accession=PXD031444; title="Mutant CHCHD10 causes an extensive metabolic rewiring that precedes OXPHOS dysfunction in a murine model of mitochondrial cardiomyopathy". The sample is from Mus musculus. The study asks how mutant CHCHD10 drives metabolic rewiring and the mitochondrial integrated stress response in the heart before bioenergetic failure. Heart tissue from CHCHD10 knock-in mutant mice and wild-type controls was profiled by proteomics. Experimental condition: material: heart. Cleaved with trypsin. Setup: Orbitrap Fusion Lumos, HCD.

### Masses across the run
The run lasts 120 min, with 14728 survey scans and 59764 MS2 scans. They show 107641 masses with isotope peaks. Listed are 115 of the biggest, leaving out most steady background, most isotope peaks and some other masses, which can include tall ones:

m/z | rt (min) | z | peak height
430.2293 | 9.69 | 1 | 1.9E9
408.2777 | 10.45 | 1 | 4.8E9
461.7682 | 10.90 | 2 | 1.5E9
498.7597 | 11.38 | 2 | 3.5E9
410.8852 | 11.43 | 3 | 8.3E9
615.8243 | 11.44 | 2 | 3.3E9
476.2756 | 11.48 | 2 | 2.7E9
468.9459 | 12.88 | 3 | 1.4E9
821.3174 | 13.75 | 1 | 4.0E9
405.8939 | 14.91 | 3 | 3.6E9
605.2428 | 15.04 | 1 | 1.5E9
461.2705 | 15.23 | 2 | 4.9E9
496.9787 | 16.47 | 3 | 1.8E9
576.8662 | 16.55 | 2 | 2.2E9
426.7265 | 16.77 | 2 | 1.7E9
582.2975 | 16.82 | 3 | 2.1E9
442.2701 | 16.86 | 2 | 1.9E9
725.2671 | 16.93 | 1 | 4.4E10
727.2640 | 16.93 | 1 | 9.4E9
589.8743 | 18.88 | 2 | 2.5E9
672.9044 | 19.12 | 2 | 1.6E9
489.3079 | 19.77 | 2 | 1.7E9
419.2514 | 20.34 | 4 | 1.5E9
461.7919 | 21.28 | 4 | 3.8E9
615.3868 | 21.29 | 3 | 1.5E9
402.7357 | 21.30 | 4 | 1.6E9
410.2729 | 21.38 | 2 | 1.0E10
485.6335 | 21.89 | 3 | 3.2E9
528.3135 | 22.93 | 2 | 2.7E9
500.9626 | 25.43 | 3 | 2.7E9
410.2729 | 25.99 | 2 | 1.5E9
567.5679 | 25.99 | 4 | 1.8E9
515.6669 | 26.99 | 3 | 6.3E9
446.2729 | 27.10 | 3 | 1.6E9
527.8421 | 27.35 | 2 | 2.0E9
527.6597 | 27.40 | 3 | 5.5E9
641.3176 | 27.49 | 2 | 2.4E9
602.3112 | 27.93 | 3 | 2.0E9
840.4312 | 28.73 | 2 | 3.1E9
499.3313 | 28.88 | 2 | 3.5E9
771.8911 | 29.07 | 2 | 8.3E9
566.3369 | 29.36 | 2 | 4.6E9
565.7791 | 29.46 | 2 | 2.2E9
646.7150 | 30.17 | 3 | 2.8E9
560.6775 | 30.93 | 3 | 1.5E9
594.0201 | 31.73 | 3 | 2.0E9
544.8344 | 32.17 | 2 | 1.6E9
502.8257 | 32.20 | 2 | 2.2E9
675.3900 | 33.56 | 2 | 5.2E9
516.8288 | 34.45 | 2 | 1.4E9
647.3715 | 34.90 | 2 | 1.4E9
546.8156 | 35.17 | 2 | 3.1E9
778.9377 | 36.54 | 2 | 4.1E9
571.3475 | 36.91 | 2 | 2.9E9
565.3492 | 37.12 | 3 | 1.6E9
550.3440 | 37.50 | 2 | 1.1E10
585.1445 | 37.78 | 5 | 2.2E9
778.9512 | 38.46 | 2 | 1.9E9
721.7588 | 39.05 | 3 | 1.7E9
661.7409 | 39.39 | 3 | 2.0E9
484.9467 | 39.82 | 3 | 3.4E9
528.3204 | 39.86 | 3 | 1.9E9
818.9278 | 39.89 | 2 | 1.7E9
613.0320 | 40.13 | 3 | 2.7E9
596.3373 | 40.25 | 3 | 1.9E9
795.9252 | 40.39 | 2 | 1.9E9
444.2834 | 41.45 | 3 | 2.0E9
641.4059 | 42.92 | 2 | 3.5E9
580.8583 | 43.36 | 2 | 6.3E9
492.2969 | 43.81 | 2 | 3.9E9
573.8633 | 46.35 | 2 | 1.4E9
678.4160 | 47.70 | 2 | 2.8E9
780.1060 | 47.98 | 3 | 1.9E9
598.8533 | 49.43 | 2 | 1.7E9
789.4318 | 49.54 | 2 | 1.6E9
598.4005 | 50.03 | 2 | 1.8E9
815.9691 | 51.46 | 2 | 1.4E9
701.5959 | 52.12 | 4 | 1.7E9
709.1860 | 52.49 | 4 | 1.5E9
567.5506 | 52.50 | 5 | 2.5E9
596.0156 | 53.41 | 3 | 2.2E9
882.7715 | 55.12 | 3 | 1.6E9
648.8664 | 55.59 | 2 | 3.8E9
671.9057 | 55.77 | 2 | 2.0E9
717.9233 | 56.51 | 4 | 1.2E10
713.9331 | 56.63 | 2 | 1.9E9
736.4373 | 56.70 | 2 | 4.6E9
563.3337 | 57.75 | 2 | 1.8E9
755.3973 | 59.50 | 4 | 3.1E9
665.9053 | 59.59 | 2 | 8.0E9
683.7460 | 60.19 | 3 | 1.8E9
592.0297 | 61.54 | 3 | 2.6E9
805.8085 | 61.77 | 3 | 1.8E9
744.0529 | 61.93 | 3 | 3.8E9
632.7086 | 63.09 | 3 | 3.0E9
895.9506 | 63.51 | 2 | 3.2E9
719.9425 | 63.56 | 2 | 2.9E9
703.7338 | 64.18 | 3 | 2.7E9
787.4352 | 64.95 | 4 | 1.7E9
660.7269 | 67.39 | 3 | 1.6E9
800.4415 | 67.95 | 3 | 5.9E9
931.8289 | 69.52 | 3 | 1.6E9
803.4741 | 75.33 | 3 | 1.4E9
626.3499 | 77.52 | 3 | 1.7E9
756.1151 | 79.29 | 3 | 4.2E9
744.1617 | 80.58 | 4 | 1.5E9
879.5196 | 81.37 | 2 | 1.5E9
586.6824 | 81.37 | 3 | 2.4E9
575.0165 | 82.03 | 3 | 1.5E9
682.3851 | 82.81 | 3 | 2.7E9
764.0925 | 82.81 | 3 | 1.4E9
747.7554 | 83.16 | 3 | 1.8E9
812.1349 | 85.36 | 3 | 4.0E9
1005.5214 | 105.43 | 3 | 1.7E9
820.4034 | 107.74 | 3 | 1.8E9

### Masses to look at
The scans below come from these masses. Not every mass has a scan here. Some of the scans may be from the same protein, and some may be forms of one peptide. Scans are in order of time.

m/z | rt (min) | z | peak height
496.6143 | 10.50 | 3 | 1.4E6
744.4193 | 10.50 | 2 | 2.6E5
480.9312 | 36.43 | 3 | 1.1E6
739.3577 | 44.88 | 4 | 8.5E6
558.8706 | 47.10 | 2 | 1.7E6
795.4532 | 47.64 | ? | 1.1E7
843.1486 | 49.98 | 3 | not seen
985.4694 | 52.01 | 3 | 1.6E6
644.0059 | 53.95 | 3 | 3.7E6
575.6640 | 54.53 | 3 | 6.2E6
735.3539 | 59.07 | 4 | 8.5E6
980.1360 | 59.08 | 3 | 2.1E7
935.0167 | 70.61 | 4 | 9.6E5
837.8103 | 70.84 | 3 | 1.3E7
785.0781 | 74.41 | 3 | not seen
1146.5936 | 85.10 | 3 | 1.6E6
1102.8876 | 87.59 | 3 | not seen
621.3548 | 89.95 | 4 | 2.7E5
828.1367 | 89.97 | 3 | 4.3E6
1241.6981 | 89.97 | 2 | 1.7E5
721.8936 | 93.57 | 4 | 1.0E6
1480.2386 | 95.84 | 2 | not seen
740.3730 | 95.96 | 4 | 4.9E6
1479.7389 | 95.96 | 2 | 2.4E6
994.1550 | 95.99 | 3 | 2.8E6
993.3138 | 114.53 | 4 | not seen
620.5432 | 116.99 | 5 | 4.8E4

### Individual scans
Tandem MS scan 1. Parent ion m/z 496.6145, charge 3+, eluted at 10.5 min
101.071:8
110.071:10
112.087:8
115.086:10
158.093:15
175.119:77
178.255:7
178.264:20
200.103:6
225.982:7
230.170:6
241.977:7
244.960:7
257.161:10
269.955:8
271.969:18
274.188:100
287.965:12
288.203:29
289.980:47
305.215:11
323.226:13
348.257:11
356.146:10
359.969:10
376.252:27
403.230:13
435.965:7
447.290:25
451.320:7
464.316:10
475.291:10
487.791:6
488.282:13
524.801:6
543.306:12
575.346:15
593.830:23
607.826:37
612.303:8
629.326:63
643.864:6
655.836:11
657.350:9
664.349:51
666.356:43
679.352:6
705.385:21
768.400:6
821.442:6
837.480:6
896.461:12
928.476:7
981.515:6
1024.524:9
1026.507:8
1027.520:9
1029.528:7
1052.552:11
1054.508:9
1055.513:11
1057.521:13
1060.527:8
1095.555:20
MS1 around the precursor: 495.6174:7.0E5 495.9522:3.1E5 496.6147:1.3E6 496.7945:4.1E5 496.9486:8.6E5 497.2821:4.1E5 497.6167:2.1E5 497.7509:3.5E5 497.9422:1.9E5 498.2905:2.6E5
Top candidate: [TMTpro]-AAQQRPEEVR
Estimated probability: 0.99
Competing matches: none in contention
Source protein: Dipeptidyl peptidase 3 (Dpp3, Q99KK7)
Annotated peaks: 274.19 is y2, 175.12 is y1, 629.33 is y5, 607.83 is b8(2+), 376.25 is b1, 447.29 is b2, 1095.56 is y9-NH3, 575.35 is b3, 158.09 is y1-NH3, 403.23 is y3, 543.31 is b7(2+), 896.46 is y7-NH3, 348.26 is a1, 305.22 is tag ion, 257.16 is y2-NH3, 356.15 is internal PEE, 1024.52 is y8-NH3, 101.07 is imm Q, 612.30 is y5-NH3, 112.09 is imm R-NH3, 768.40 is y6-NH3, 200.10 is internal AQ

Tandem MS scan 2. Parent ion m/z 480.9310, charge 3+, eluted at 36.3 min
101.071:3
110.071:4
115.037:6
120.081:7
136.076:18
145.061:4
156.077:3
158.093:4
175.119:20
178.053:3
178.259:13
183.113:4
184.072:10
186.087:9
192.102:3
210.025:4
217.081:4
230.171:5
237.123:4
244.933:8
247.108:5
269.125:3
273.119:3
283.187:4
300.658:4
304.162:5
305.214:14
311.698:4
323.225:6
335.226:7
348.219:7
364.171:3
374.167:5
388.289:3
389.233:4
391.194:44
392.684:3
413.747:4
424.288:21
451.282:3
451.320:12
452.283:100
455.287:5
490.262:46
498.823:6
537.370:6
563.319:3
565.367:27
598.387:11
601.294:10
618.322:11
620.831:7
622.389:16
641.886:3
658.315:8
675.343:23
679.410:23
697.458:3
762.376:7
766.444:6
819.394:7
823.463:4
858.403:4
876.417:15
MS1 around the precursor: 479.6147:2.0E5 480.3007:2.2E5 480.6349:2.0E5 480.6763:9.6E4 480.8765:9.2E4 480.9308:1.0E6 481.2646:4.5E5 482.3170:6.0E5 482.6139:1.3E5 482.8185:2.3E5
Top candidate: [TMTpro]-FIGGSGQVSER
Estimated probability: 0.99
Competing matches: none in contention
Source protein: Amine oxidase [flavin-containing] B (Maob, Q8BW75)
Annotated peaks: 452.28 is b1, 490.26 is y4, 391.19 is y3, 565.37 is b2, 679.41 is b4, 675.34 is y6, 424.29 is a1, 175.12 is y1, 622.39 is b3, 876.42 is y9, 305.21 is tag ion, 618.32 is y5, 601.29 is y5-NH3, 186.09 is internal GQ, 658.32 is y6-NH3, 762.38 is y7, 120.08 is imm F, 819.39 is y8, 766.44 is b5, 537.37 is a2, 304.16 is y2, 374.17 is y3-NH3, 858.40 is y9-H2O, 145.06 is internal GS, 217.08 is internal SE, 158.09 is y1-NH3, 823.46 is b6, 300.66 is y5-H2O(2+), 237.12 is y4-NH3(2+), 273.12 is internal SGQ, 101.07 is imm Q

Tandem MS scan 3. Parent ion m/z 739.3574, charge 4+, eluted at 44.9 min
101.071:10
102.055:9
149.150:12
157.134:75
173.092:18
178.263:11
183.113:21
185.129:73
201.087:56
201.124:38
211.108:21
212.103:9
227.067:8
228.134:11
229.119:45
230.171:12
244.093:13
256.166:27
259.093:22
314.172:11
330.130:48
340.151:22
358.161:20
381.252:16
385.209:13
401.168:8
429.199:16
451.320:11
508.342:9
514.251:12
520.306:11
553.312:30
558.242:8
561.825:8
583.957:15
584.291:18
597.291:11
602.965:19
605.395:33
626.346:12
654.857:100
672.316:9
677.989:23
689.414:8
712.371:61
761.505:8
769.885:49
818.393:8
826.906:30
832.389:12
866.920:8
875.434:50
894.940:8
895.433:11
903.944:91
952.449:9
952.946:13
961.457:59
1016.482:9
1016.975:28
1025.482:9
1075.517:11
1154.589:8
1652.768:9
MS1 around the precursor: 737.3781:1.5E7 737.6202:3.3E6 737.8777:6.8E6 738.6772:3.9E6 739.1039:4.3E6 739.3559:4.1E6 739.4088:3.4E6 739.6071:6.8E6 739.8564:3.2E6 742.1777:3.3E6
Top candidate: ALAEEVEVQDGPNDDGEM[Oxidation]FMRPGK[TMTpro]
Estimated probability: 0.80
Competing matches: ALAEEVEVQDGPNDDGEMFM[Oxidation]RPGK[TMTpro] (0.05); ALAEEVEVQDGP[Oxidation]NDDGEMFMRPGK[TMTpro] (0.05)
Source protein: Cytochrome c1, heme protein, mitochondrial (Cyc1, Q9D0M3)
Annotated peaks, taking the likeliest candidate: 157.13 is a2, 185.13 is b2, 330.13 is internal AEE, 605.40 is y3, 256.17 is b3, 340.15 is internal EEV-H2O, 358.16 is internal EEV, 381.25 is y4(2+), 429.20 is internal AEEV, 385.21 is b4, 514.25 is b5, 451.32 is y1, 520.31 is y6(2+), 314.17 is internal LAE, 101.07 is imm Q, 508.34 is y2, 102.06 is imm E

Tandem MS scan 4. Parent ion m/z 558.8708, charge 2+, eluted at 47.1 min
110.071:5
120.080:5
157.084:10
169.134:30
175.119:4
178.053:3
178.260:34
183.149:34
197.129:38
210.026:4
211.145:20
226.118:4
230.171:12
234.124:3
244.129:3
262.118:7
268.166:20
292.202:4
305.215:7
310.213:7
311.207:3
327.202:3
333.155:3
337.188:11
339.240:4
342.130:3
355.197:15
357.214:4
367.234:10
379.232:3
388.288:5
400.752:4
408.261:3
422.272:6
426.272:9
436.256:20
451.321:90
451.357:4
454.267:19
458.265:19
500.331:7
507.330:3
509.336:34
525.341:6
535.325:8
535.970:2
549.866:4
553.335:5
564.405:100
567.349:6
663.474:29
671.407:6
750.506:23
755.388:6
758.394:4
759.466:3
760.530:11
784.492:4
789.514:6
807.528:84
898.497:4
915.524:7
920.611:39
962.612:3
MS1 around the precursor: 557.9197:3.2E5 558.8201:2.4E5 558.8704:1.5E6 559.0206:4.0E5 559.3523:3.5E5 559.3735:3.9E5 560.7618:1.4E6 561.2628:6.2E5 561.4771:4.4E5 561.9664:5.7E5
Top candidate: VPLGSVIK[TMTpro]
Estimated probability: 0.99
Competing matches: none in contention
Source protein: Amine oxidase [flavin-containing] B (Maob, Q8BW75)
Annotated peaks: 564.41 is y2, 451.32 is y1, 807.53 is y5, 920.61 is y6, 197.13 is b2, 183.15 is internal PL-CO, 509.34 is y7(2+), 169.13 is a2, 663.47 is y3, 750.51 is y4, 268.17 is internal PLG, 211.15 is internal PL, 436.26 is b5-H2O, 454.27 is b5, 355.20 is internal PLGS, 367.23 is b4, 426.27 is a5, 535.33 is b6-H2O, 305.22 is tag ion, 500.33 is y7-H2O(2+), 310.21 is b3, 567.35 is internal PLGSVI, 525.34 is a6, 789.51 is y5-H2O, 553.34 is b6, 357.21 is internal LGSV, 339.24 is a4, 549.87 is parent-H2O(2+), 226.12 is internal GSV-H2O, 292.20 is b3-H2O, 244.13 is internal GSV

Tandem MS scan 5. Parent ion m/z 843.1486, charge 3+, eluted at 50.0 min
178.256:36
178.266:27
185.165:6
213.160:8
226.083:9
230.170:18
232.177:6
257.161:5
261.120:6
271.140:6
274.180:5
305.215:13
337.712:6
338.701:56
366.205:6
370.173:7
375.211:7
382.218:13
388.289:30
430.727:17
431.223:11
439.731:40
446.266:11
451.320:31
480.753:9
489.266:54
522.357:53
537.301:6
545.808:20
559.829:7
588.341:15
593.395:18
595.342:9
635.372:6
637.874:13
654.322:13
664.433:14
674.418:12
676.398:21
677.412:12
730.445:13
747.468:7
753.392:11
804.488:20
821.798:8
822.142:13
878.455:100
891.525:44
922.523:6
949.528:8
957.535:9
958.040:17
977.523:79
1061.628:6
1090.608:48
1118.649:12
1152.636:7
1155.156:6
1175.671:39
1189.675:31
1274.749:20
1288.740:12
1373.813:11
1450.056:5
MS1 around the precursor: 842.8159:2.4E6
Top candidate: [Acetyl]-SNK[TMTpro]SDVIVVGGGISGM[Oxidation]AAAK[TMTpro]
Estimated probability: 0.90
Competing matches: none in contention
Source protein: Amine oxidase [flavin-containing] B (Maob, Q8BW75)
Annotated peaks: 878.46 is b5, 977.52 is b6, 338.70 is b3(2+), 489.27 is b6(2+), 522.36 is y2, 1090.61 is b7, 891.53 is y7-CH4SO, 439.73 is b5(2+), 1175.67 is y11-CH4SO, 451.32 is y1, 1189.68 is b8, 676.40 is b3, 804.49 is y6-CH4SO, 1274.75 is y12-CH4SO, 545.81 is b7(2+), 593.40 is y3, 430.73 is b5-H2O(2+), 664.43 is y4, 382.22 is b4(2+), 305.22 is tag ion, 1118.65 is y10-CH4SO, 1288.74 is b9, 1373.81 is y13-CH4SO, 431.22 is b5-NH3(2+), 480.75 is b6-NH3(2+), 226.08 is b2-H2O, 595.34 is b8(2+), 213.16 is internal VI, 949.53 is a6, 747.47 is y5-CH4SO, 1061.63 is y9-CH4SO, 271.14 is internal VGGG, 635.37 is internal K[TMTpro]SD, 185.17 is internal VI-CO

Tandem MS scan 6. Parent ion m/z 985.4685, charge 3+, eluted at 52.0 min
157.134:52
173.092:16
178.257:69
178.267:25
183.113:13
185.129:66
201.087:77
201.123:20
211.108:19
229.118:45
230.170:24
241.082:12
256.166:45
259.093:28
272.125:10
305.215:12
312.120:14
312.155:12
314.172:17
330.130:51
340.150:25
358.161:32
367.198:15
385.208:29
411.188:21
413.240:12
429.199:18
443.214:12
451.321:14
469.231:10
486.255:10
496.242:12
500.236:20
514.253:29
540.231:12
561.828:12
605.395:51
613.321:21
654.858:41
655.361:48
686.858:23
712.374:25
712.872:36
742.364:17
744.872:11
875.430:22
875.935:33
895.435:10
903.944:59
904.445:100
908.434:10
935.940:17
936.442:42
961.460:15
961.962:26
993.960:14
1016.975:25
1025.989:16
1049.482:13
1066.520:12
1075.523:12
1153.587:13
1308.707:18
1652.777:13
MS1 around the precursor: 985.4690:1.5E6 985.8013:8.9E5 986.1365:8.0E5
Top candidate: ALAEEVEVQDGPNDDGEM[Oxidation]FMRPGK[TMTpro]
Estimated probability: 0.55
Competing matches: ALAEEVEVQDGPNDDGEMFM[Oxidation]RPGK[TMTpro] (0.35)
Source protein: Cytochrome c1, heme protein, mitochondrial (Cyc1, Q9D0M3)
Annotated peaks, taking the likeliest candidate: 904.45 is y14-CH4SO(2+) M+1, 185.13 is b2, 903.94 is y14-CH4SO(2+), 157.13 is a2, 330.13 is internal AEE, 605.40 is y3, 655.36 is y9-CH4SO(2+) M+1, 256.17 is b3, 654.86 is y9-CH4SO(2+), 358.16 is internal EEV, 385.21 is b4, 514.25 is b5, 340.15 is internal EEV-H2O, 686.86 is y9(2+), 613.32 is b6, 429.20 is internal AEEV, 1308.71 is y9-CH4SO, 935.94 is y14(2+), 314.17 is internal LAE, 742.36 is b7, 367.20 is b4-H2O, 451.32 is y1, 312.12 is internal AEE-H2O, 305.22 is tag ion, 496.24 is b5-H2O, 443.21 is internal LAEE, 486.26 is a5

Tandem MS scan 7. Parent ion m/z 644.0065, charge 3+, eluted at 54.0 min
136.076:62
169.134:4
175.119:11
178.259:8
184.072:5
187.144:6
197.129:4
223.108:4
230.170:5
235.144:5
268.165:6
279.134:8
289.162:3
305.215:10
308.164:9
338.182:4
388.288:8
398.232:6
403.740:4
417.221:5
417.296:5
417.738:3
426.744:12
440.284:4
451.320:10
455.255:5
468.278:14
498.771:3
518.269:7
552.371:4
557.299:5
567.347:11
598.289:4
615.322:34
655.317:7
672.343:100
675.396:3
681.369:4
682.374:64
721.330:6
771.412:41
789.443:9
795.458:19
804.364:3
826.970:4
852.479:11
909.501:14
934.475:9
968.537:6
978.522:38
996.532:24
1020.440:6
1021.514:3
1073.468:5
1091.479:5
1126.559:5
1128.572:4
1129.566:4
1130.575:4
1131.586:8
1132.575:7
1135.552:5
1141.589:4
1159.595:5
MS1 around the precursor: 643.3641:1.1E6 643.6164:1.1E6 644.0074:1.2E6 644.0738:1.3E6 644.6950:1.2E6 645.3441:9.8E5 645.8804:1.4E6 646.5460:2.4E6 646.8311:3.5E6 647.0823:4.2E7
Top candidate: [TMTpro]-YVDLGGSYVGPTQNR
Estimated probability: 0.99
Competing matches: none in contention
Source protein: Amine oxidase [flavin-containing] B (Maob, Q8BW75)
Annotated peaks: 672.34 is y6, 682.37 is b3, 136.08 is imm Y, 771.41 is y7, 978.52 is b7-H2O, 615.32 is y5, 996.53 is b7, 795.46 is b4, 909.50 is b6, 468.28 is b1, 852.48 is b5, 175.12 is y1, 567.35 is b2, 305.22 is tag ion, 934.48 is y8, 308.16 is y5(2+), 655.32 is y6-NH3, 518.27 is y4, 968.54 is a7, 1159.60 is b8, 1135.55 is y11, 417.22 is y3, 1141.59 is b8-H2O, 598.29 is y5-NH3, 440.28 is a1, 289.16 is y2, 1021.51 is y9

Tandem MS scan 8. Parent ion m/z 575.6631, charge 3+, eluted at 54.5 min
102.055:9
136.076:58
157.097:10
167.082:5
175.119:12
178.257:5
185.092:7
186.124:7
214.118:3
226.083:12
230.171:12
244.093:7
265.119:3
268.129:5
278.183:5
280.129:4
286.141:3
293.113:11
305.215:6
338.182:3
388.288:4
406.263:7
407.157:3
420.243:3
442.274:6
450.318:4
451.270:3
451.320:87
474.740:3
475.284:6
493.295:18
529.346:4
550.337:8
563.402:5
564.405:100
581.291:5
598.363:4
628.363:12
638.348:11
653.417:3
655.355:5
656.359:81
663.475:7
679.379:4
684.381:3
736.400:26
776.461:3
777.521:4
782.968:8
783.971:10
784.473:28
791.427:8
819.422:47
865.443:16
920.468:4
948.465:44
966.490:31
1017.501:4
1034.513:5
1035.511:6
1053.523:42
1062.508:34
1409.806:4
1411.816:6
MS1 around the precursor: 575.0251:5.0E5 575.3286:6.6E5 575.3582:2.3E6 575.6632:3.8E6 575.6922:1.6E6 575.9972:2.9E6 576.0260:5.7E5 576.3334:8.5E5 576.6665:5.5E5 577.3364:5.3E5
Top candidate: [TMTpro]-TSYYENVIK[TMTpro]
Estimated probability: 0.99
Competing matches: none in contention
Source protein: Tyrosine--tRNA ligase, cytoplasmic (Yars1, Q91WQ3)
Annotated peaks: 564.41 is y2, 451.32 is y1, 656.36 is b3, 136.08 is imm Y, 819.42 is b4, 948.47 is b5, 1062.51 is b6, 493.30 is b2, 226.08 is internal EN-H2O, 628.36 is a3, 293.11 is internal YE, 638.35 is b3-H2O, 102.06 is imm E, 791.43 is a4, 663.48 is y3, 186.12 is internal NV-CO, 406.26 is b1, 244.09 is internal EN, 305.22 is tag ion, 475.28 is b2-H2O, 1035.51 is a6 M+1, 1034.51 is a6, 920.47 is a5, 777.52 is y4, 214.12 is internal NV, 407.16 is internal YEN, 265.12 is internal YE-CO

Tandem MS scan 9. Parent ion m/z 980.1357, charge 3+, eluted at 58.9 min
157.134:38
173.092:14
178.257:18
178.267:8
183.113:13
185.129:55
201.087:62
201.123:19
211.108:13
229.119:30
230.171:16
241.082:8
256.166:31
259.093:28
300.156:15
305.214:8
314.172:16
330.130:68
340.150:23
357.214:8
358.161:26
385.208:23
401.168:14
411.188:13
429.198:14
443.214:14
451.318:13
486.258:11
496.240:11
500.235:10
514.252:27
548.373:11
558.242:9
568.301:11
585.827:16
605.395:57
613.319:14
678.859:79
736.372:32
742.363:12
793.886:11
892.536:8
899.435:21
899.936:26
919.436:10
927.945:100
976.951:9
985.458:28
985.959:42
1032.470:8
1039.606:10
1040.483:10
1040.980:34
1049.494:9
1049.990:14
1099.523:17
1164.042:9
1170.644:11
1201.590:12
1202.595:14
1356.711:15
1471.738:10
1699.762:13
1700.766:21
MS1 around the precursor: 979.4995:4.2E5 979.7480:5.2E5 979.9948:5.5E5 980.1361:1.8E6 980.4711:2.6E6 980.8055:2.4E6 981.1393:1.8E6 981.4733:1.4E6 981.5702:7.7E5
Top candidate: ALAEEVEVQDGPNDDGEMFMRPGK[TMTpro]
Estimated probability: 0.99
Competing matches: none in contention
Source protein: Cytochrome c1, heme protein, mitochondrial (Cyc1, Q9D0M3)
Annotated peaks: 927.95 is y14(2+), 678.86 is y9(2+), 330.13 is internal AEE, 201.09 is internal AE, 605.40 is y3, 185.13 is b2, 985.96 is y15(2+) M+1, 157.13 is a2, 1040.98 is y16-NH3(2+), 736.37 is y10(2+), 256.17 is b3, 229.12 is internal EV, 259.09 is internal EE, 985.46 is y15(2+), 514.25 is b5, 899.94 is y13(2+) M+1, 358.16 is internal EEV, 385.21 is b4, 340.15 is internal EEV-H2O, 899.44 is y13(2+), 201.12 is internal EV-CO, 585.83 is y7(2+), 314.17 is internal LAE, 1356.71 is y9, 429.20 is internal AEEV, 1049.99 is y16(2+) M+1, 443.21 is internal LAEE, 613.32 is b6, 173.09 is internal AE-CO, 211.11 is internal EV-H2O, 451.32 is y1, 742.36 is b7, 1170.64 is y7, 496.24 is b5-H2O, 793.89 is y11(2+), 486.26 is a5, 919.44 is y14-NH3(2+), 1040.48 is y16-H2O(2+), 1471.74 is y10, 1039.61 is y6, 976.95 is y15-NH3(2+), 1049.49 is y16(2+), 305.21 is tag ion, 892.54 is y5, 241.08 is internal EE-H2O, 357.21 is a4

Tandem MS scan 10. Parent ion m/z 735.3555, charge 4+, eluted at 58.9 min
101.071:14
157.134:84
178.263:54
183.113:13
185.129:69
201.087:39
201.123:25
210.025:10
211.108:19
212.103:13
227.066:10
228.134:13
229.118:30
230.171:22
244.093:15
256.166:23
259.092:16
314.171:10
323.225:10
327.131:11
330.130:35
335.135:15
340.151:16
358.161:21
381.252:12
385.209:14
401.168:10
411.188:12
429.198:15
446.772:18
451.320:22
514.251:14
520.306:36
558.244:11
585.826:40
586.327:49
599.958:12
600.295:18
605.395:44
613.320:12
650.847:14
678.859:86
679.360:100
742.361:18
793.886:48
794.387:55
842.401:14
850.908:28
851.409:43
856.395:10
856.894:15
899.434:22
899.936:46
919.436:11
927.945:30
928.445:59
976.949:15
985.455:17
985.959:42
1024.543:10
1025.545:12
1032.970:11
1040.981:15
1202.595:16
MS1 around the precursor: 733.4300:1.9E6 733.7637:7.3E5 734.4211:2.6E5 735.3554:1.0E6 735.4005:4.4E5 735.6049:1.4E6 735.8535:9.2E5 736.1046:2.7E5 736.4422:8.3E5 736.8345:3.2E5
The same neutral mass as scan 9, at another charge and at about the same time. The peaks in common include scan 9's y1, y3, y7(2+), y9(2+), y11(2+), y13(2+), y14(2+) and y15(2+).
Top candidate: ALAEEVEVQDGPNDDGEMFMRPGK[TMTpro]
Estimated probability: 0.99
Competing matches: none in contention
Source protein: Cytochrome c1, heme protein, mitochondrial (Cyc1, Q9D0M3)
Annotated peaks: 679.36 is y9(2+) M+1, 678.86 is y9(2+), 157.13 is a2, 185.13 is b2, 928.45 is y14(2+) M+1, 794.39 is y11(2+) M+1, 586.33 is y7(2+) M+1, 793.89 is y11(2+), 899.94 is y13(2+) M+1, 605.40 is y3, 851.41 is y12(2+) M+1, 585.83 is y7(2+), 201.09 is internal AE, 520.31 is y6(2+), 330.13 is internal AEE, 927.95 is y14(2+), 229.12 is internal EV, 850.91 is y12(2+), 201.12 is internal EV-CO, 256.17 is b3, 899.43 is y13(2+), 451.32 is y1, 358.16 is internal EEV, 211.11 is internal EV-H2O, 742.36 is b7, 446.77 is y5(2+), 600.30 is y13(3+) M+1, 985.46 is y15(2+), 259.09 is internal EE, 340.15 is internal EEV-H2O, 976.95 is y15-NH3(2+), 429.20 is internal AEEV, 244.09 is internal QD, 1040.98 is y16-NH3(2+), 385.21 is b4, 514.25 is b5, 101.07 is imm Q, 842.40 is y12-NH3(2+), 228.13 is internal VQ, 212.10 is internal PN, 613.32 is b6, 381.25 is y4(2+), 599.96 is y13(3+), 327.13 is internal PND, 919.44 is y14-NH3(2+), 314.17 is internal LAE

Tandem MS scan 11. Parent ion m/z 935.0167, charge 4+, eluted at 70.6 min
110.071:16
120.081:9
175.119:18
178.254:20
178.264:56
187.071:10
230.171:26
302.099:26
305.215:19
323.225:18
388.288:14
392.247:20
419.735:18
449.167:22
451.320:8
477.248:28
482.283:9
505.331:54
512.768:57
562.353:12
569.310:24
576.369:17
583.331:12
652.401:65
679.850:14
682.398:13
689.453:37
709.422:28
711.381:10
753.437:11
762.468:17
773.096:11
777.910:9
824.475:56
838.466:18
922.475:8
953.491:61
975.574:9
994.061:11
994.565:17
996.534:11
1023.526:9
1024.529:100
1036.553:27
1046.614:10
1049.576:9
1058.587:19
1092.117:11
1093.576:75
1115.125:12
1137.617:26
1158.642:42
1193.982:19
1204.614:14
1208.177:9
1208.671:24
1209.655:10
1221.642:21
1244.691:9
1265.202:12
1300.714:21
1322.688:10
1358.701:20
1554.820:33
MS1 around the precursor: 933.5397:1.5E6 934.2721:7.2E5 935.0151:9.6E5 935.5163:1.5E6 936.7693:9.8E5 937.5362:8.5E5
Top candidate: [TMTpro]-SIFGEDALANVSIEK[TMTpro]PVHQGPDAAVTGHIR
Estimated probability: 0.99
Competing matches: none in contention
Source protein: Coatomer subunit beta (Copb1, Q9JIF7)
Annotated peaks: 1024.53 is b7, 1093.58 is y11, 652.40 is b3, 953.49 is b6, 824.48 is y8, 505.33 is b2, 1158.64 is y19(2+), 1554.82 is y15, 709.42 is b4, 1036.55 is y10, 1137.62 is b8, 302.10 is internal GED, 1208.67 is y20(2+) M+1, 449.17 is internal FGED, 1300.71 is y22(2+), 1221.64 is y12, 1358.70 is y13, 392.25 is b1, 305.22 is tag ion, 1058.59 is y17(2+), 175.12 is y1, 838.47 is b5, 762.47 is internal SIEK[TMTpro], 994.57 is y16(2+) M+1, 110.07 is imm H, 679.85 is y13(2+), 1204.61 is y12-NH3, 682.40 is y6, 562.35 is internal EK[TMTpro], 1265.20 is y21(2+), 583.33 is y5, 1115.13 is y18(2+), 994.06 is y16(2+), 1092.12 is b15(2+), 753.44 is y7, 996.53 is a7, 187.07 is internal GE, 1322.69 is b10, 1049.58 is y17-H2O(2+), 1208.18 is y20(2+), 120.08 is imm F, 482.28 is y4, 777.91 is y15(2+), 922.48 is y9-NH3

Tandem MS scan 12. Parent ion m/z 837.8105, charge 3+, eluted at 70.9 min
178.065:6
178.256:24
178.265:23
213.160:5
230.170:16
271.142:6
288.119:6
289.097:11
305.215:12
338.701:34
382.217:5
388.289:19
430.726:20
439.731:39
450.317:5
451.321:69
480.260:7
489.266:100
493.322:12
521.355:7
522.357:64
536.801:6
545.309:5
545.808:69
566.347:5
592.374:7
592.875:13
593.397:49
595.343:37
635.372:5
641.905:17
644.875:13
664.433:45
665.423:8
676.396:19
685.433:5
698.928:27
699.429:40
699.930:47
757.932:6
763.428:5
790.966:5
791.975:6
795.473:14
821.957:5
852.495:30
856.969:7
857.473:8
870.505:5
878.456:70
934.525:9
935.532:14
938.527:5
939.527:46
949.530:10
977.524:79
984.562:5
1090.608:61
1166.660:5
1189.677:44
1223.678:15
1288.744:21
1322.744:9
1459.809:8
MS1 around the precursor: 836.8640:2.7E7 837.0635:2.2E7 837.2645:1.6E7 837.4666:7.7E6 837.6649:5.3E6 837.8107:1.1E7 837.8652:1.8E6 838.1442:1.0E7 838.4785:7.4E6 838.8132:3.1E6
Relative to scan 5, this peptide measures about 16.01 Da lighter. Recurring here: scan 5's b7(2+), b8, b8(2+), b9, y1, y2, y3 and y4.
Top candidate: [Acetyl]-SNK[TMTpro]SDVIVVGGGISGMAAAK[TMTpro]
Estimated probability: 0.99
Competing matches: none in contention
Source protein: Amine oxidase [flavin-containing] B (Maob, Q8BW75)
Annotated peaks: 489.27 is b6(2+), 977.52 is b6, 878.46 is b5, 545.81 is b7(2+), 451.32 is y1, 522.36 is y2, 1090.61 is b7, 593.40 is y3, 939.53 is y7, 664.43 is y4, 1189.68 is b8, 439.73 is b5(2+), 595.34 is b8(2+), 338.70 is b3(2+), 852.50 is y6, 1288.74 is b9, 430.73 is b5-H2O(2+), 676.40 is b3, 1223.68 is y11, 795.47 is y5, 644.88 is b9(2+), 305.22 is tag ion, 949.53 is a6, 1322.74 is y12, 1459.81 is b12, 480.26 is b6-H2O(2+), 271.14 is internal VGGG, 536.80 is b7-H2O(2+), 763.43 is b4, 213.16 is internal VI, 821.96 is b14-NH3(2+), 1166.66 is y10, 382.22 is b4(2+), 635.37 is internal K[TMTpro]SD

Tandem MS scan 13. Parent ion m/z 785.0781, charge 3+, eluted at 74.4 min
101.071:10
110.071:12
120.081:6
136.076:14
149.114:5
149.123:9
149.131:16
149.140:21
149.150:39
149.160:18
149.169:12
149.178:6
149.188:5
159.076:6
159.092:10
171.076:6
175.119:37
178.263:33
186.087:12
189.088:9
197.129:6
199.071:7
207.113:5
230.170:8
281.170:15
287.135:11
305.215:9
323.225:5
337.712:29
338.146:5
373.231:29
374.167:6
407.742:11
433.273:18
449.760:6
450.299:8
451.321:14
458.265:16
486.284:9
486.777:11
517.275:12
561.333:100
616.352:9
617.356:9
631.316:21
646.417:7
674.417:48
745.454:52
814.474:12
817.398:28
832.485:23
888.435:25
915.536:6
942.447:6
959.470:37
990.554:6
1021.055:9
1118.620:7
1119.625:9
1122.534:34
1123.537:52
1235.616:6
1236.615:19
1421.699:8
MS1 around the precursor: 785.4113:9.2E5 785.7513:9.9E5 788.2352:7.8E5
Top candidate: [TMTpro]-GAQIASTGQLYAAWNGGLDR
Estimated probability: 0.99
Competing matches: none in contention
Source protein: Brevican core protein (Bcan, Q61361)
Annotated peaks: 561.33 is b3, 745.45 is b5, 674.42 is b4, 175.12 is y1, 959.47 is y9, 1122.53 is y10, 817.40 is y7, 888.44 is y8, 832.49 is b6, 631.32 is y6, 433.27 is b2, 136.08 is imm Y, 186.09 is internal GQ, 814.47 is b6-H2O, 517.28 is y5, 287.14 is internal TGQ, 101.07 is imm Q, 159.09 is imm W, 1119.63 is b9 M+1, 189.09 is internal ST, 305.22 is tag ion, 1118.62 is b9, 646.42 is a4, 1235.62 is y11, 374.17 is internal STGQ, 159.08 is internal AS, 990.55 is b8, 171.08 is internal ST-H2O, 942.45 is y9-NH3

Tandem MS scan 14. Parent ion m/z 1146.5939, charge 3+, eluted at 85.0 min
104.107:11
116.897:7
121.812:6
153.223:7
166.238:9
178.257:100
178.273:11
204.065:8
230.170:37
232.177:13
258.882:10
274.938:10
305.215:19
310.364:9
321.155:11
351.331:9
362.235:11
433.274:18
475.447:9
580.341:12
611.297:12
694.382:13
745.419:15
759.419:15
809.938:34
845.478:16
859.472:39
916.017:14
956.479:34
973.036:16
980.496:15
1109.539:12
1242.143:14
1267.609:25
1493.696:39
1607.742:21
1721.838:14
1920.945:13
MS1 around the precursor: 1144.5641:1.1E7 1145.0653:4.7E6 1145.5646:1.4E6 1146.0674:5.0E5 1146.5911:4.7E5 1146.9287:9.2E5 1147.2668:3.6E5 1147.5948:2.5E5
Top candidate: [TMTpro]-GAFNFDK[TMTpro]ETVINPETGEQIQSWYR
Estimated probability: 0.99
Competing matches: none in contention
Source protein: Dipeptidyl peptidase 3 (Dpp3, Q99KK7)
Annotated peaks: 859.47 is b10(2+), 1493.70 is y12, 809.94 is b9(2+), 956.48 is b6, 1267.61 is y10, 1607.74 is y13, 305.22 is tag ion, 433.27 is b2, 973.04 is b12(2+), 980.50 is y7, 759.42 is b8(2+), 916.02 is b11(2+), 1920.95 is y16, 694.38 is b4, 611.30 is y4, 580.34 is b3, 1109.54 is y8, 362.24 is b1, 321.16 is y2-NH3

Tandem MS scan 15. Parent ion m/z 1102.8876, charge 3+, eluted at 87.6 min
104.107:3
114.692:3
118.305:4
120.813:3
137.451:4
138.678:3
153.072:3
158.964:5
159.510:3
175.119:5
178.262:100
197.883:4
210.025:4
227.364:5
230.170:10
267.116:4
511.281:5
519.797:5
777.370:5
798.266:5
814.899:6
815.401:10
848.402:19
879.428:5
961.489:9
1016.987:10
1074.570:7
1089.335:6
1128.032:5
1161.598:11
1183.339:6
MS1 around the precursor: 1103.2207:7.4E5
Top candidate: [TMTpro]-NEMNC[Carbamidomethyl]K[TMTpro]EDQFQLSLLAAMGNTQR
Estimated probability: 0.90
Competing matches: none in contention
Source protein: Coatomer subunit beta (Copb1, Q9JIF7)
Annotated peaks: 848.40 is y8, 1161.60 is y11, 815.40 is b8(2+), 1016.99 is b11(2+), 961.49 is y9, 1074.57 is y10, 777.37 is y7, 879.43 is b9(2+), 175.12 is y1

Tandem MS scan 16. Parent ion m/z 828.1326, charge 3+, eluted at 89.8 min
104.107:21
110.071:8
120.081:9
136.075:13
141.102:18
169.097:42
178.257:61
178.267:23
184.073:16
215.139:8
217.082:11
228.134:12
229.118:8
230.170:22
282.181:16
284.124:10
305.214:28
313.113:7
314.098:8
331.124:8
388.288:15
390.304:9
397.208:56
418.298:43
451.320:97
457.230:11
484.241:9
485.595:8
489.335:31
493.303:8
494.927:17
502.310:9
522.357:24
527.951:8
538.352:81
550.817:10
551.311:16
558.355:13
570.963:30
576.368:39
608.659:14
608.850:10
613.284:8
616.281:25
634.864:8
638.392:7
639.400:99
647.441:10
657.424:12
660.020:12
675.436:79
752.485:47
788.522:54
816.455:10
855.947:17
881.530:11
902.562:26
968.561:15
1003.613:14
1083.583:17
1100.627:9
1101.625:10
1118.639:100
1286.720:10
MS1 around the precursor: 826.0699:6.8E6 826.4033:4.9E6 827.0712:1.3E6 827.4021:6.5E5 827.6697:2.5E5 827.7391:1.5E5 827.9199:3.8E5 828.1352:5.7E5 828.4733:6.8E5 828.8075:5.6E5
Top candidate: [TMTpro]-LASVLNTDPALDSELTSK[TMTpro]
Estimated probability: 0.99
Competing matches: none in contention
Source protein: Dipeptidyl peptidase 3 (Dpp3, Q99KK7)
Annotated peaks: 1118.64 is b8, 639.40 is y3, 451.32 is y1, 538.35 is y2, 675.44 is b4, 397.21 is internal DPAL, 788.52 is b5, 752.49 is y4, 418.30 is b1, 169.10 is internal PA, 576.37 is b3, 489.34 is b2, 305.21 is tag ion, 902.56 is b6, 141.10 is internal PA-CO, 1083.58 is y7, 282.18 is internal PAL, 968.56 is y6, 1003.61 is b7, 558.36 is b3-H2O, 657.42 is b4-H2O, 228.13 is internal LN, 881.53 is y5, 217.08 is internal TD, 647.44 is a4, 1286.72 is b10, 284.12 is internal DPA, 1101.63 is b8-H2O M+1, 484.24 is internal PALDS, 1100.63 is b8-H2O, 390.30 is a1, 215.14 is internal LT, 229.12 is internal LD, 613.28 is internal PALDSE, 331.12 is internal NTD, 313.11 is internal NTD-H2O

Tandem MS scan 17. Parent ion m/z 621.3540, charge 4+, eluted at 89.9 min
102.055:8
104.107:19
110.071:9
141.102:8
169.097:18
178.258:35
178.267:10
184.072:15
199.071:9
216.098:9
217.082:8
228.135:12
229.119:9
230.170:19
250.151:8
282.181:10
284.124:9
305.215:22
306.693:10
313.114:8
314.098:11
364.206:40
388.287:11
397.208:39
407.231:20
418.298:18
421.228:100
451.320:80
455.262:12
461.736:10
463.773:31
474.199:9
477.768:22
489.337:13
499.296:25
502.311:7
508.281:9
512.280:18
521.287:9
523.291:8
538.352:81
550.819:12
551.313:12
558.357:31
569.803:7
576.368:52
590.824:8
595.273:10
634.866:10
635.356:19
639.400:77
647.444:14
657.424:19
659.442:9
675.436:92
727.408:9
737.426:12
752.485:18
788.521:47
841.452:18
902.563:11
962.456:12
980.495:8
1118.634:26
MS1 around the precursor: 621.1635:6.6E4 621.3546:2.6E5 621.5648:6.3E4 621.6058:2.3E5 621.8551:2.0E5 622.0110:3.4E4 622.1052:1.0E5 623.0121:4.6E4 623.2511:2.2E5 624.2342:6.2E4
Same neutral mass as scan 16, at another charge and at about the same time. Shared peaks include that scan's b4, b5, b6, b8, y1, y2, y3 and y4.
Top candidate: [TMTpro]-LASVLNTDPALDSELTSK[TMTpro]
Estimated probability: 0.99
Competing matches: none in contention
Source protein: Dipeptidyl peptidase 3 (Dpp3, Q99KK7)
Annotated peaks: 675.44 is b4, 538.35 is y2, 451.32 is y1, 639.40 is y3, 576.37 is b3, 788.52 is b5, 397.21 is internal DPAL, 558.36 is b3-H2O, 1118.63 is b8, 305.22 is tag ion, 657.42 is b4-H2O, 752.49 is y4, 418.30 is b1, 169.10 is internal PA, 647.44 is a4, 489.34 is b2, 228.14 is internal LN, 902.56 is b6, 282.18 is internal PAL, 284.12 is internal DPA, 199.07 is internal TD-H2O, 216.10 is internal NT, 229.12 is internal LD, 141.10 is internal PA-CO, 102.06 is imm E, 217.08 is internal TD

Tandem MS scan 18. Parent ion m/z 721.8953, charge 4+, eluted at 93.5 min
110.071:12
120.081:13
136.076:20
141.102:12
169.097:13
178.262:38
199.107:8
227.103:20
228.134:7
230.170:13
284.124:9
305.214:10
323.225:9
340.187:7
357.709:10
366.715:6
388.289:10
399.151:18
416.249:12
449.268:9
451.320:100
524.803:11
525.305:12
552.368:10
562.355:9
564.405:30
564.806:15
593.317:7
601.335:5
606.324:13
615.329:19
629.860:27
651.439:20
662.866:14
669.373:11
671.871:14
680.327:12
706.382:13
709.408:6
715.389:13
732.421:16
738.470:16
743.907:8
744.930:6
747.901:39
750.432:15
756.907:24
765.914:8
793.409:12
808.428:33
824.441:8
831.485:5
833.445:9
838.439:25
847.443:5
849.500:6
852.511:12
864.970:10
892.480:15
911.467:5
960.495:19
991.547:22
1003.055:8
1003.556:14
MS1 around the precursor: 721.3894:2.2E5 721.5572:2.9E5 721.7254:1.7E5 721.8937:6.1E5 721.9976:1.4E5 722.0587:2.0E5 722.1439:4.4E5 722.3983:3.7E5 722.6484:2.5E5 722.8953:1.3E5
Top candidate: [TMTpro]-EMDIVVHTLSTYPELNSSIK[TMTpro]
Estimated probability: 0.99
Competing matches: none in contention
Source protein: Vacuolar protein sorting-associated protein 26B (Vps26b, Q8C0E2)
Annotated peaks: 451.32 is y1, 564.41 is y2, 838.44 is b12-H2O(2+), 756.91 is b11-H2O(2+), 991.55 is b6, 136.08 is imm Y, 227.10 is internal PE, 651.44 is y3, 960.50 is b14(2+), 615.33 is b8(2+), 738.47 is y4, 564.81 is b7(2+), 892.48 is b5, 662.87 is b9-H2O(2+), 671.87 is b9(2+), 715.39 is b10(2+), 706.38 is b10-H2O(2+), 606.32 is b8-H2O(2+), 110.07 is imm H, 852.51 is y5, 793.41 is b4, 680.33 is b3, 669.37 is y9-NH3(2+), 305.21 is tag ion, 765.91 is b11(2+), 199.11 is internal PE-CO, 228.13 is internal LN, 340.19 is internal PEL, 847.44 is b12(2+)

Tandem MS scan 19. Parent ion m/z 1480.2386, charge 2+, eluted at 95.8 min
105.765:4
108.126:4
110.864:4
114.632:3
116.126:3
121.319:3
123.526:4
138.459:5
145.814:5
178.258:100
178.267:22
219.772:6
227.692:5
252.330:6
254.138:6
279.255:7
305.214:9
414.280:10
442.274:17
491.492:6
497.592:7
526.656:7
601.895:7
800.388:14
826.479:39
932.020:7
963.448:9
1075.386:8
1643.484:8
Top candidate: [TMTpro]-HGGEDYVFSLLTGYC[Carbamidomethyl]EPPTGVSLR picked at isotope +1
Estimated probability: 0.60
Competing matches: none in contention
Source protein: Cytochrome c1, heme protein, mitochondrial (Cyc1, Q9D0M3), if the peptide is right
Annotated peaks: 826.48 is y8, 442.27 is b1, 800.39 is b5, 414.28 is a1, 963.45 is b6, 305.21 is tag ion

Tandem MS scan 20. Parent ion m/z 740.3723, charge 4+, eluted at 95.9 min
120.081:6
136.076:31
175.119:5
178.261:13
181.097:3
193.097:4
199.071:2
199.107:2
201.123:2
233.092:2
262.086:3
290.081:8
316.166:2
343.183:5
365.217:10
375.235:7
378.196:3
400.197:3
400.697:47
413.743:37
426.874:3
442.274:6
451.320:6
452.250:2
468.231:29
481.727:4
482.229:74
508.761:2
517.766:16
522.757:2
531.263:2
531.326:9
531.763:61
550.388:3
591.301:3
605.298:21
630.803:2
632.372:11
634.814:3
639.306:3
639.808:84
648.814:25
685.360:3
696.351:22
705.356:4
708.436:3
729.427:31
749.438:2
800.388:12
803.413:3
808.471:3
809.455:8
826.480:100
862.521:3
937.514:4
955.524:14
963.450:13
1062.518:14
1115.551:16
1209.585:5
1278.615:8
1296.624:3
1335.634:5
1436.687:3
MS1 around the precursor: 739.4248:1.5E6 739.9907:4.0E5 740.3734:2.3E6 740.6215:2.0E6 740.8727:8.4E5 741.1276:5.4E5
Top candidate: [TMTpro]-HGGEDYVFSLLTGYC[Carbamidomethyl]EPPTGVSLR
Estimated probability: 0.99
Competing matches: none in contention
Source protein: Cytochrome c1, heme protein, mitochondrial (Cyc1, Q9D0M3)
Annotated peaks: 826.48 is y8, 639.81 is y11(2+), 482.23 is b6(2+), 531.76 is b7(2+), 400.70 is b5(2+), 413.74 is y8(2+), 729.43 is y7, 136.08 is imm Y, 648.81 is b9(2+), 696.35 is b10-H2O(2+), 605.30 is b8(2+), 1115.55 is y10, 1062.52 is b7, 955.52 is y9, 963.45 is b6, 800.39 is b5, 632.37 is y6, 365.22 is y7(2+), 531.33 is y5, 290.08 is internal C[Carbamidomethyl]E, 1278.62 is y11, 809.46 is y8-NH3, 375.24 is y3, 442.27 is b1, 120.08 is imm F, 175.12 is y1, 1209.59 is b8, 343.18 is b4(2+), 1335.63 is y12, 705.36 is b10(2+), 937.51 is y9-H2O, 808.47 is y8-H2O, 1436.69 is y13, 803.41 is b12-H2O(2+), 181.10 is internal PT-H2O, 262.09 is internal C[Carbamidomethyl]E-CO, 1296.62 is b9, 685.36 is b4, 201.12 is internal SL, 522.76 is b7-H2O(2+), 452.25 is internal PPTGV, 630.80 is y11-H2O(2+), 199.11 is internal PT

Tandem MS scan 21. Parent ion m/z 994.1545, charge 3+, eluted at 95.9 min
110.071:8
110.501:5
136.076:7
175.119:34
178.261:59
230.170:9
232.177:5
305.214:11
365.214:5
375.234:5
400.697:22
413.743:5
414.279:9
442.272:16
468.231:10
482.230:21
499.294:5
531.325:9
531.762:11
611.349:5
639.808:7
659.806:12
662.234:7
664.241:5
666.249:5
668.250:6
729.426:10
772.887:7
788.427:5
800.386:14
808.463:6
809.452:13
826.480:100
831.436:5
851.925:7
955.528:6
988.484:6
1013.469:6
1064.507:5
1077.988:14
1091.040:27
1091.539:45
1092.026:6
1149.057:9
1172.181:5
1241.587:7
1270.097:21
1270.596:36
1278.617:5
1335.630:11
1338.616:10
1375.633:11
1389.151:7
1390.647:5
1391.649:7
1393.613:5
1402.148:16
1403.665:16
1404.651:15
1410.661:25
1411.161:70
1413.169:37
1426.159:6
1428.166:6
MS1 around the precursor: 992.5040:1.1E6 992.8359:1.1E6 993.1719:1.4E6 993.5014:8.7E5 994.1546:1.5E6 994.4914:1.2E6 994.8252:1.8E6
Top candidate: not identified

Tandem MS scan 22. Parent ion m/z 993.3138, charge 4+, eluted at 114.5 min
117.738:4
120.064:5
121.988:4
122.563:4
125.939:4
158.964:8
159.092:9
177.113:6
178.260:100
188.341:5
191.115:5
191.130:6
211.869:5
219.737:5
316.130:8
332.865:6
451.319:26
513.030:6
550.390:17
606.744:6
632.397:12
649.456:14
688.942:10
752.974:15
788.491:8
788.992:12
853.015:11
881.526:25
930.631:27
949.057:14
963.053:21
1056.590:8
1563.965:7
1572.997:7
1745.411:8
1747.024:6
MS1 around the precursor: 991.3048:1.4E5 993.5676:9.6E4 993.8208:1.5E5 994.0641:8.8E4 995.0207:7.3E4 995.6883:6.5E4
Top candidate: [TMTpro]-K[TMTpro]AQVIDLQAEGYWEELLDTTQPAIVVK[TMTpro]
Estimated probability: 0.90
Competing matches: none in contention
Source protein: F-box only protein 2 (Fbxo2, Q80UW2)
Annotated peaks: 930.63 is y6, 451.32 is y1, 881.53 is b11(2+), 963.05 is b12(2+), 550.39 is y2, 752.97 is b8(2+), 649.46 is y3, 788.99 is b9(2+) M+1, 632.40 is b6(2+), 853.02 is b10(2+), 688.94 is b7(2+), 159.09 is imm W, 316.13 is internal WE, 788.49 is b9(2+)

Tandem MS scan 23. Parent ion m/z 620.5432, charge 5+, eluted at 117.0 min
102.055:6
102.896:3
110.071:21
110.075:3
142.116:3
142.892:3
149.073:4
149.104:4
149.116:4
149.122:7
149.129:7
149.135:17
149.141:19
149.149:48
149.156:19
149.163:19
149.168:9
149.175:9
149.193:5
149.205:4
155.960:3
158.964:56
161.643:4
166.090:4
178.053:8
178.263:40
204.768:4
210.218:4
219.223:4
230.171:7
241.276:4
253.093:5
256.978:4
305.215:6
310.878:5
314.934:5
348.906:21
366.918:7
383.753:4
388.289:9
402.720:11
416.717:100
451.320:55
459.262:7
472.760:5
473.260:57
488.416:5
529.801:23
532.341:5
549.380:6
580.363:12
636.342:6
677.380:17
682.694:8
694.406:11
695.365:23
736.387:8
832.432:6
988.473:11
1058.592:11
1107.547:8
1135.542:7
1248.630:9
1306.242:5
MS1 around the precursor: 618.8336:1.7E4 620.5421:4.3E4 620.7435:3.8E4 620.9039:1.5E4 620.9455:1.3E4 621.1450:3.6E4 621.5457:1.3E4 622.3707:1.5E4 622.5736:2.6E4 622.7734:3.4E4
Top candidate: [TMTpro]-NFEHLIPDAPELIHDFLVNEK[TMTpro]
Estimated probability: 0.90
Competing matches: none in contention
Source protein: Coatomer subunit beta (Copb1, Q9JIF7)
Annotated peaks: 416.72 is b4(2+), 473.26 is b5(2+), 451.32 is y1, 529.80 is b6(2+), 695.37 is b3, 110.07 is imm H, 677.38 is y3-NH3, 580.36 is y2, 694.41 is y3, 1058.59 is b6, 682.69 is b15(3+), 102.06 is imm E, 305.22 is tag ion, 832.43 is b4, 253.09 is internal HD

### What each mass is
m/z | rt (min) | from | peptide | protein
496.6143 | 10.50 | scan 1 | [TMTpro]-AAQQRPEEVR | Dpp3
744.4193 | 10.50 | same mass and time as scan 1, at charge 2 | [TMTpro]-AAQQRPEEVR | Dpp3
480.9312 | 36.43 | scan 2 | [TMTpro]-FIGGSGQVSER | Maob
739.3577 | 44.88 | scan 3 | ALAEEVEVQDGPNDDGEM[Oxidation]FMRPGK[TMTpro] (site uncertain) | Cyc1
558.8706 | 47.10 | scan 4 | VPLGSVIK[TMTpro] | Maob
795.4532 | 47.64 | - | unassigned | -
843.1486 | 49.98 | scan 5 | [Acetyl]-SNK[TMTpro]SDVIVVGGGISGM[Oxidation]AAAK[TMTpro] | Maob
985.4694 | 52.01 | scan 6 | ALAEEVEVQDGPNDDGEM[Oxidation]FMRPGK[TMTpro] (site uncertain) | Cyc1
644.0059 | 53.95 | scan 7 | [TMTpro]-YVDLGGSYVGPTQNR | Maob
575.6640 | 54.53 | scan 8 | [TMTpro]-TSYYENVIK[TMTpro] | Yars1
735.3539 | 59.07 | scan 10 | ALAEEVEVQDGPNDDGEMFMRPGK[TMTpro] | Cyc1
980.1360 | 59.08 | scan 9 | ALAEEVEVQDGPNDDGEMFMRPGK[TMTpro] | Cyc1
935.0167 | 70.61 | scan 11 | [TMTpro]-SIFGEDALANVSIEK[TMTpro]PVHQGPDAAVTGHIR | Copb1
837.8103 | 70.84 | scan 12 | [Acetyl]-SNK[TMTpro]SDVIVVGGGISGMAAAK[TMTpro] | Maob
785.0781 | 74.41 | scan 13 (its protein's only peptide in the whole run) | [TMTpro]-GAQIASTGQLYAAWNGGLDR | Bcan (rests on one peptide)
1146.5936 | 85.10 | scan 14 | [TMTpro]-GAFNFDK[TMTpro]ETVINPETGEQIQSWYR | Dpp3
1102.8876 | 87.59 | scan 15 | [TMTpro]-NEMNC[Carbamidomethyl]K[TMTpro]EDQFQLSLLAAMGNTQR | Copb1
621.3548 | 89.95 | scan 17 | [TMTpro]-LASVLNTDPALDSELTSK[TMTpro] | Dpp3
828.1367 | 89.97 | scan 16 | [TMTpro]-LASVLNTDPALDSELTSK[TMTpro] | Dpp3
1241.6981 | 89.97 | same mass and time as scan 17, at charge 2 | [TMTpro]-LASVLNTDPALDSELTSK[TMTpro] | Dpp3
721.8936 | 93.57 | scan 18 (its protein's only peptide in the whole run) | [TMTpro]-EMDIVVHTLSTYPELNSSIK[TMTpro] | Vps26b (rests on one peptide)
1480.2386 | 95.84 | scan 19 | [TMTpro]-HGGEDYVFSLLTGYC[Carbamidomethyl]EPPTGVSLR picked at isotope +1 (uncertain) | Cyc1, if the peptide is right
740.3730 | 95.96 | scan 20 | [TMTpro]-HGGEDYVFSLLTGYC[Carbamidomethyl]EPPTGVSLR | Cyc1
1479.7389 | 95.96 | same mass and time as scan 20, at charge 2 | [TMTpro]-HGGEDYVFSLLTGYC[Carbamidomethyl]EPPTGVSLR | Cyc1
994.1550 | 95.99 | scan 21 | unassigned | -
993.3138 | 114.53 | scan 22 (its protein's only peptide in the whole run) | [TMTpro]-K[TMTpro]AQVIDLQAEGYWEELLDTTQPAIVVK[TMTpro] | Fbxo2 (rests on one peptide)
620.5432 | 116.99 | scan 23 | [TMTpro]-NFEHLIPDAPELIHDFLVNEK[TMTpro] | Copb1

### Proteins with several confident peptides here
- Scans 1, 14, 16 and 17: 3 peptides of Dipeptidyl peptidase 3 (Dpp3, Q99KK7). These scans cover residues 132-141, 216-233 and 467-490 of its 738 residues.
- Scans 2, 4, 5, 7 and 12: 4 peptides of Amine oxidase [flavin-containing] B (Maob, Q8BW75). These scans cover residues 2-21, 53-67, 210-220 and 289-296 of its 520 residues.
- Scans 3, 6, 9, 10 and 20: 2 peptides of Cytochrome c1, heme protein, mitochondrial (Cyc1, Q9D0M3). These scans cover residues 147-170 and 205-228 of its 325 residues. Scan 19 may belong here too.
- Scans 11, 15 and 23: 3 peptides of Coatomer subunit beta (Copb1, Q9JIF7). These scans cover residues 165-185, 680-702 and 899-928 of its 953 residues.